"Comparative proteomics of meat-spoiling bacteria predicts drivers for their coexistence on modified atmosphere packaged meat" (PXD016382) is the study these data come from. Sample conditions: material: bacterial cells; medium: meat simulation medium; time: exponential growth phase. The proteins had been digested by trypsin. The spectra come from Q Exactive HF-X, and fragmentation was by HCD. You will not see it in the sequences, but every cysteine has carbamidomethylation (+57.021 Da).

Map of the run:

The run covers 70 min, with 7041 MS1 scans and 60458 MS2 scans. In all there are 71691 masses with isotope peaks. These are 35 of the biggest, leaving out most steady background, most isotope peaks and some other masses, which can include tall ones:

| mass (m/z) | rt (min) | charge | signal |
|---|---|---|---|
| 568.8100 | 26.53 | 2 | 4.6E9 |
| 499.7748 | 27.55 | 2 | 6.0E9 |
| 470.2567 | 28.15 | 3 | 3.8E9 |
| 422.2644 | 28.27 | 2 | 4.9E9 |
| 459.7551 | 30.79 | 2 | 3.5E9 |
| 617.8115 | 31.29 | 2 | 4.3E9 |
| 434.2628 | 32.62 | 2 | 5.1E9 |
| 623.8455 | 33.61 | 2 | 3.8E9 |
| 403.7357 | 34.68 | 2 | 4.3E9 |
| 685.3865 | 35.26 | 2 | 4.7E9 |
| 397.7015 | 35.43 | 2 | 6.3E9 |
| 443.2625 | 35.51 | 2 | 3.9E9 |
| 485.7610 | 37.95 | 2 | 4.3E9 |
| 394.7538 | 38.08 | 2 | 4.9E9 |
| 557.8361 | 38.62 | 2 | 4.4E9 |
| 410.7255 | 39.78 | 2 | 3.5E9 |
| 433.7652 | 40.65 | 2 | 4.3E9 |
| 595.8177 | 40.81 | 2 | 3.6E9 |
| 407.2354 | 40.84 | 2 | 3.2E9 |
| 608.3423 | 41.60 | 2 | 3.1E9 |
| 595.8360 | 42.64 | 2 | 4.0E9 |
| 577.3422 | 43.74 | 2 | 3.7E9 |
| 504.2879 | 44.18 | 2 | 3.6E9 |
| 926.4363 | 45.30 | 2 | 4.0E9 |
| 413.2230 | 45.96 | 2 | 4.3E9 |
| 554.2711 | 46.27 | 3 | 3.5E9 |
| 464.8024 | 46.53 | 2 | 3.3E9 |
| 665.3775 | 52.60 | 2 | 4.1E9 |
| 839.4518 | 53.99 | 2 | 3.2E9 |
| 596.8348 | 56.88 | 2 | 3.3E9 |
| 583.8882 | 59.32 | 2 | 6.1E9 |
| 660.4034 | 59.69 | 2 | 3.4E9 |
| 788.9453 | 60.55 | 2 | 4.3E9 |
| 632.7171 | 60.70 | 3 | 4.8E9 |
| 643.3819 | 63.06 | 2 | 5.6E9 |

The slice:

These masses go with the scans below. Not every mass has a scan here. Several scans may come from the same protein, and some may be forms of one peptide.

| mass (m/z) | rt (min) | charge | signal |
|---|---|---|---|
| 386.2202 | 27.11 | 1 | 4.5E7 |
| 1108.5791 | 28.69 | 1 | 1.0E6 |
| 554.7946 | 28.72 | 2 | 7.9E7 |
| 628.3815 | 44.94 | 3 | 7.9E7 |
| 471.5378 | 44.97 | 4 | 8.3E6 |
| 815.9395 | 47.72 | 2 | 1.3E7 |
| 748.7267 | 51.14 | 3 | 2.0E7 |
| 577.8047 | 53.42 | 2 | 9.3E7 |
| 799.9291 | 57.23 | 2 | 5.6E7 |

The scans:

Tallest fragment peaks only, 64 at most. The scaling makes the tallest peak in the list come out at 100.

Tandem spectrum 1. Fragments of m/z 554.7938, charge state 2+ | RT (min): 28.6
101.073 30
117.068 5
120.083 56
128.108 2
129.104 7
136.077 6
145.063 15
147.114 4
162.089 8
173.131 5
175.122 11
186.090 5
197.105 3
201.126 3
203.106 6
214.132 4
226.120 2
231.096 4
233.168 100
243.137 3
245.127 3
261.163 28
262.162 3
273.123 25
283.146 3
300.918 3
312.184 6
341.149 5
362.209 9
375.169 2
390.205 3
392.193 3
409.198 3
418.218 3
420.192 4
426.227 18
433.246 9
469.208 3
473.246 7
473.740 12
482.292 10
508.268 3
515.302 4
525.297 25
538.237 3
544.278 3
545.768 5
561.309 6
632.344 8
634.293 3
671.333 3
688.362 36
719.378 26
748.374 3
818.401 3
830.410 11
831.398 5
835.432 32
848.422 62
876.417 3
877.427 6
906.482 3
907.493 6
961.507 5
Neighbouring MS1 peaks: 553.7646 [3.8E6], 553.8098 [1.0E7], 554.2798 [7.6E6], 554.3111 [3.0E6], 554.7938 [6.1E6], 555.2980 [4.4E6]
What each peak is: immonium Q 101.073 | immonium F 120.083 | y1-18 129.104 | y1 147.114 | a2 233.168 | IE internal 243.137 | b2 261.163 | y3 362.209 | b3 390.205 | y4 433.246 | y5-17 544.278 | y5 561.309 | y6 632.344 | y7 719.378 | b8-18 830.410 | b8-17 831.398 | b8 848.422 | y9 961.507
Peptide matches:
* FIESAQATNK (almost certain)
Looks chimeric with: SGQFYVNHR, 2+, precursor 554.28. Ions: b2 145.063 | y1 175.122 | b3 273.123 | y2 312.184 | b4 420.192 | y3 426.227 | y4 525.297 | y5 688.362 | y6 835.432

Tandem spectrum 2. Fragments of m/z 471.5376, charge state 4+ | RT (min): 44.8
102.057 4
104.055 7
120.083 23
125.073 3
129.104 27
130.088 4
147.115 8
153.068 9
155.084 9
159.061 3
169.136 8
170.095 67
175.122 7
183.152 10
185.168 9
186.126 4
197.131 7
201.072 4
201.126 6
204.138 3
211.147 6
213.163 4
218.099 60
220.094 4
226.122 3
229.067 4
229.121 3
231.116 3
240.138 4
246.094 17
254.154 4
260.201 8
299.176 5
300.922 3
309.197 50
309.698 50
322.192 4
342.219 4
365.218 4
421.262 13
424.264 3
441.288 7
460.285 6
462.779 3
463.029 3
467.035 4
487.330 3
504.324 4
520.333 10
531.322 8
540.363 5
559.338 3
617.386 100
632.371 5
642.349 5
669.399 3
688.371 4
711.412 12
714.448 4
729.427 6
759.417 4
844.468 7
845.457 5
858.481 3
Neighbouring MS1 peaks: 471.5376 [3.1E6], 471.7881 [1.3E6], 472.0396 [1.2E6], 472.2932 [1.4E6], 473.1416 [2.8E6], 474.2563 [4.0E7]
What each peak is: immonium E 102.057 | immonium F 120.083 | y1-18 129.104 | y1-17 130.088 | y1 147.115 | b2-17 226.122 | y2 260.201 | b3 342.219 | y7(2+) 365.218 | b4-17 424.264 | b4 441.288 | y4 460.285 | parent-18(4+) 467.035 | b9(2+) 504.324 | y5 531.322 | b5 540.363 | b11-18(2+) 617.386 | y6 632.371 | b6 669.399 | y7-18 711.412 | y7 729.427 | y8-18 858.481
Peptide matches:
* KNVVVEKPIFPTAAELK (almost certain)

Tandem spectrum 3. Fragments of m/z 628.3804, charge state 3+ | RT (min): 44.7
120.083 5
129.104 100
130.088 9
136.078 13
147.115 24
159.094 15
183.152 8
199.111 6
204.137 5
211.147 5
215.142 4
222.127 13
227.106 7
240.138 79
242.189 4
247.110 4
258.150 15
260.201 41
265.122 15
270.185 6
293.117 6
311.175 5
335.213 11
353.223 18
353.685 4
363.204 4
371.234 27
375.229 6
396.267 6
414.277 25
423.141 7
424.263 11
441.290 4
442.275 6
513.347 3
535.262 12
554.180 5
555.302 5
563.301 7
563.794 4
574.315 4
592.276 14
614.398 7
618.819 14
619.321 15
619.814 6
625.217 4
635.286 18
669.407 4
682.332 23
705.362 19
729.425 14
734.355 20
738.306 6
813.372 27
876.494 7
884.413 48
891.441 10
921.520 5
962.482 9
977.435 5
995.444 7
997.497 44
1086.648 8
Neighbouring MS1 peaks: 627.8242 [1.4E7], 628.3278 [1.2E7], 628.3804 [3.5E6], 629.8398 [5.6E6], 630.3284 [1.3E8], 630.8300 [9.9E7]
The same neutral mass as scan 2, in a different charge state and at about the same time. Recurring here: that scan's b4, b6, y1, y2 and y7.
What each peak is: immonium F 120.083 | y1-18 129.104 | y1-17 130.088 | y1 147.115 | y2-18 242.189 | y2 260.201 | y3-18 371.234 | b4-17 424.263 | b4 441.290 | y4-18 442.275 | b6 669.407 | y7 729.425 | y8 876.494
Peptide matches:
* KNVVVEKPIFPTAAELK (highly likely)
Looks chimeric with: EKLAMFCDIK, 2+, precursor 627.82. Ions: b2 258.150 | y3 375.229 | y4 535.262 | y5 682.332 | y6 813.372 | y7 884.413 | b8 995.444 | y8 997.497

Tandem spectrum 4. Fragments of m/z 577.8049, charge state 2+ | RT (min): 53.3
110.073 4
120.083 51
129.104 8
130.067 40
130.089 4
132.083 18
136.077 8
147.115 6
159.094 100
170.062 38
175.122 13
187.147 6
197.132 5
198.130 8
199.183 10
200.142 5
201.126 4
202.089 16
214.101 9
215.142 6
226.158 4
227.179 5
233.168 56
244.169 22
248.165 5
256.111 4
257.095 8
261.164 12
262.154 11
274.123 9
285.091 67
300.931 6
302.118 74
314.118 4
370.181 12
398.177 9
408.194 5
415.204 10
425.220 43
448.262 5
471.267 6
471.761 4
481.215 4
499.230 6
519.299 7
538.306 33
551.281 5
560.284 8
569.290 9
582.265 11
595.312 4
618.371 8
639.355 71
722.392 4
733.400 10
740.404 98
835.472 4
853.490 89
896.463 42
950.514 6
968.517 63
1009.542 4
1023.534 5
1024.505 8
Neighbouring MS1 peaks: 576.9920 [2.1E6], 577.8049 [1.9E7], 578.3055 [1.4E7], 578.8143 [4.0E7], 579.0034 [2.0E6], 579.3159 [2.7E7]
What each peak is: immonium Y 136.077 | immonium W 159.094 | y1 175.122 | LT-28 internal 187.147 | LT-18 internal 197.132 | LT internal 215.142 | y2 262.154 | a2 274.123 | b2 302.118 | y3-17 408.194 | b3 415.204 | y3 425.220 | y4 538.306 | parent-17(2+) 569.290 | y5 639.355 | y6-18 722.392 | y6 740.404 | y7-18 835.472 | y7 853.490 | y8-18 950.514 | y8 968.517
Peptide matches:
* WDLTTIYSR (almost certain)

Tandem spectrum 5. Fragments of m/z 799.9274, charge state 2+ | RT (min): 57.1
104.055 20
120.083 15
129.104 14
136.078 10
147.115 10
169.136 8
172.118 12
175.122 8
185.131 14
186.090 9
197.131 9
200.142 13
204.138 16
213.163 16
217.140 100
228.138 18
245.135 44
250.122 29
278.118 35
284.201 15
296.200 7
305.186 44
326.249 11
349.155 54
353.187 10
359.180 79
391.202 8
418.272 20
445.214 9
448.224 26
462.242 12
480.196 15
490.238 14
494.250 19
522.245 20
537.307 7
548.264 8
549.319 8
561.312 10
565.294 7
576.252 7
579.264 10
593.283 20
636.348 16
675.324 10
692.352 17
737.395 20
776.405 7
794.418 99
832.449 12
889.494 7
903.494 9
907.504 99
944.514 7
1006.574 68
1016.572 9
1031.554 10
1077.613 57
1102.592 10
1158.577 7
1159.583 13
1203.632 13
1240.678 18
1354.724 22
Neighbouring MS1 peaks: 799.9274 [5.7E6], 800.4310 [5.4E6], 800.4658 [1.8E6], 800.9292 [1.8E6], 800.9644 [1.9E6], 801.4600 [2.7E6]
What each peak is: immonium M 104.055 | y1-18 129.104 | immonium Y 136.078 | y1 147.115 | IN-28 internal 200.142 | y2 204.138 | VI internal 213.163 | a2 217.140 | IN internal 228.138 | b2 245.135 | NY-28 internal 250.122 | NY internal 278.118 | y3 305.186 | NYA internal 349.155 | b3 359.180 | INY internal 391.202 | y4 418.272 | NYAV internal 448.224 | INYA internal 462.242 | a4 494.250 | b4 522.245 | y5 549.319 | b5-17 576.252 | b5 593.283 | y6 636.348 | b6-17 675.324 | b6 692.352 | y7 737.395 | y8-18 776.405 | y8 794.418 | y9-18 889.494 | y9 907.504 | y10 1006.574 | y11 1077.613 | y12 1240.678 | y13 1354.724
Peptide matches:
* MINYAVIGTSMITGK (almost certain)
Looks chimeric with: ALVLTASGELIELDR, 2+, precursor 800.46. Ions: y1 175.122 | b2 185.131 | b3 284.201 | y8 944.514 | y9 1031.554 | y10 1102.592 | y11 1203.632

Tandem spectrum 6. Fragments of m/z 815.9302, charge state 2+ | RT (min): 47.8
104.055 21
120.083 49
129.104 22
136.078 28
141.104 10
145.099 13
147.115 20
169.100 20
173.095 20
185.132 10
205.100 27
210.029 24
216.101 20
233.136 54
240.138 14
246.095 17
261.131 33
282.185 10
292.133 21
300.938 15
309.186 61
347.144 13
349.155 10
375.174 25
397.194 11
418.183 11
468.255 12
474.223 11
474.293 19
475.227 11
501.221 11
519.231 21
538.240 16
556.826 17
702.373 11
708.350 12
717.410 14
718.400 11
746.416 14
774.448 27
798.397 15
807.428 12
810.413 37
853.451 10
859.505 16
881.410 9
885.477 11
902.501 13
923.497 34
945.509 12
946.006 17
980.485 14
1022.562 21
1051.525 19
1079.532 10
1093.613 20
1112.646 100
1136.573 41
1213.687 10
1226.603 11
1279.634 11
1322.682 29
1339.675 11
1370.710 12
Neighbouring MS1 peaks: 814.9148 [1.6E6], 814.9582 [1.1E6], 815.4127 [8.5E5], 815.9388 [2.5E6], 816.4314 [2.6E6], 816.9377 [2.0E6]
What each peak is: immonium M 104.055 | y1-18 129.104 | immonium Y 136.078 | y1 147.115 | a2 233.136 | b2 261.131 | NYA internal 349.155 | b3 375.174 | y8-17(2+) 397.194 | b4 538.240 | b6 708.350 | y8-64 746.416 | y8 810.413 | y9-64 859.505 | y9 923.497 | y10 1022.562 | y11 1093.613 | y13 1370.710
Peptide matches:
* M(ox)INYAVIGTSM(ox)ITGK (highly likely)
Looks chimeric with: TAMNTPIQGSAADIIK, 2+, precursor 815.94. Ions: b2 173.095 | b4 418.183 | b5 519.231 | y8 774.448 | y9 902.501 | y11 1112.646 | y12 1213.687

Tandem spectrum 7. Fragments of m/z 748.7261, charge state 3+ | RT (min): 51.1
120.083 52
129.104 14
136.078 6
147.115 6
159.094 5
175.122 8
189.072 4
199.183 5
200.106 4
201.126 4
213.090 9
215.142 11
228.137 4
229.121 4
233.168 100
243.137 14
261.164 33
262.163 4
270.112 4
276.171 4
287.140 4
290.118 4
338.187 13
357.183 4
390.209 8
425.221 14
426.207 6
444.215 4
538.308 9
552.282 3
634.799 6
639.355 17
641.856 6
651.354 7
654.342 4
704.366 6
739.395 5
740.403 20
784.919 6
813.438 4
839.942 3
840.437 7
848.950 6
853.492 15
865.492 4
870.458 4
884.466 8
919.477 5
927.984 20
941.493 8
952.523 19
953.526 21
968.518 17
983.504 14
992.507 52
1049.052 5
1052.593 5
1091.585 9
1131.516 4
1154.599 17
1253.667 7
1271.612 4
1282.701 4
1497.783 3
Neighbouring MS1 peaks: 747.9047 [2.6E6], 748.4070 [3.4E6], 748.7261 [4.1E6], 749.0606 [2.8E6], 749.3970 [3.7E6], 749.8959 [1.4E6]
Against scan 4, this peptide measures about 1089.56 Da heavier. Shared peaks include that scan's y1, y3, y4, y5, y6, y7 and y8.
What each peak is: immonium F 120.083 | immonium Y 136.078 | immonium W 159.094 | y1 175.122 | AQ internal 200.106 | DL-28 internal 201.126 | LT internal 215.142 | DL internal 229.121 | a2 233.168 | b2 261.164 | SAQ internal 287.140 | b3 390.209 | y3 425.221 | y4 538.308 | y5 639.355 | y10(2+) 641.856 | y6 740.403 | y13(2+) 784.919 | y14-18(2+) 839.942 | y14-17(2+) 840.437 | y14(2+) 848.950 | y7 853.492 | y15(2+) 884.466 | y16-17(2+) 919.477 | y16(2+) 927.984 | y8 968.518 | y17-18(2+) 983.504 | y17(2+) 992.507 | y18(2+) 1049.052 | y9 1154.599 | y10 1282.701 | y12 1497.783
Peptide matches:
* FIESAQATNKWDLTTIYSR (almost certain)
Looks chimeric with: LENSVSTIVVDYR, 2+, precursor 747.91. Ions: b2 243.137 | y2 338.187 | b3 357.183 | b4 444.215 | y5 651.354 | y7 865.492 | y8 952.523

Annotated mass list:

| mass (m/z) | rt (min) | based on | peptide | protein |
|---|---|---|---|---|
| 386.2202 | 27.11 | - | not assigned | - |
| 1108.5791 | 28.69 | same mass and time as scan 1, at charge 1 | FIESAQATNK | Gfo/Idh/MocA family oxidoreductase (A0A1D2KBP8) |
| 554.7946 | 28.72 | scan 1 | FIESAQATNK | Gfo/Idh/MocA family oxidoreductase (A0A1D2KBP8) |
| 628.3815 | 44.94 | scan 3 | KNVVVEKPIFPTAAELK | Gfo/Idh/MocA family oxidoreductase (A0A1D2KBP8) |
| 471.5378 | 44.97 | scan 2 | KNVVVEKPIFPTAAELK | Gfo/Idh/MocA family oxidoreductase (A0A1D2KBP8) |
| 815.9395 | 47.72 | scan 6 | M(ox)INYAVIGTSM(ox)ITGK | Gfo/Idh/MocA family oxidoreductase (A0A1D2KBP8) |
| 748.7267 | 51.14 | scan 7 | FIESAQATNKWDLTTIYSR | Gfo/Idh/MocA family oxidoreductase (A0A1D2KBP8) |
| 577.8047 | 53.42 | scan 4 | WDLTTIYSR | Gfo/Idh/MocA family oxidoreductase (A0A1D2KBP8) |
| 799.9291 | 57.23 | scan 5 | MINYAVIGTSMITGK | Gfo/Idh/MocA family oxidoreductase (A0A1D2KBP8) |

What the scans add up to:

- Scans 1, 2, 3, 4, 5, 6 and 7: 5 peptides of Gfo/Idh/MocA family oxidoreductase (BTBSAS_160018, A0A1D2KBP8). These scans cover residues 1-34 and 90-106 of its 331 residues.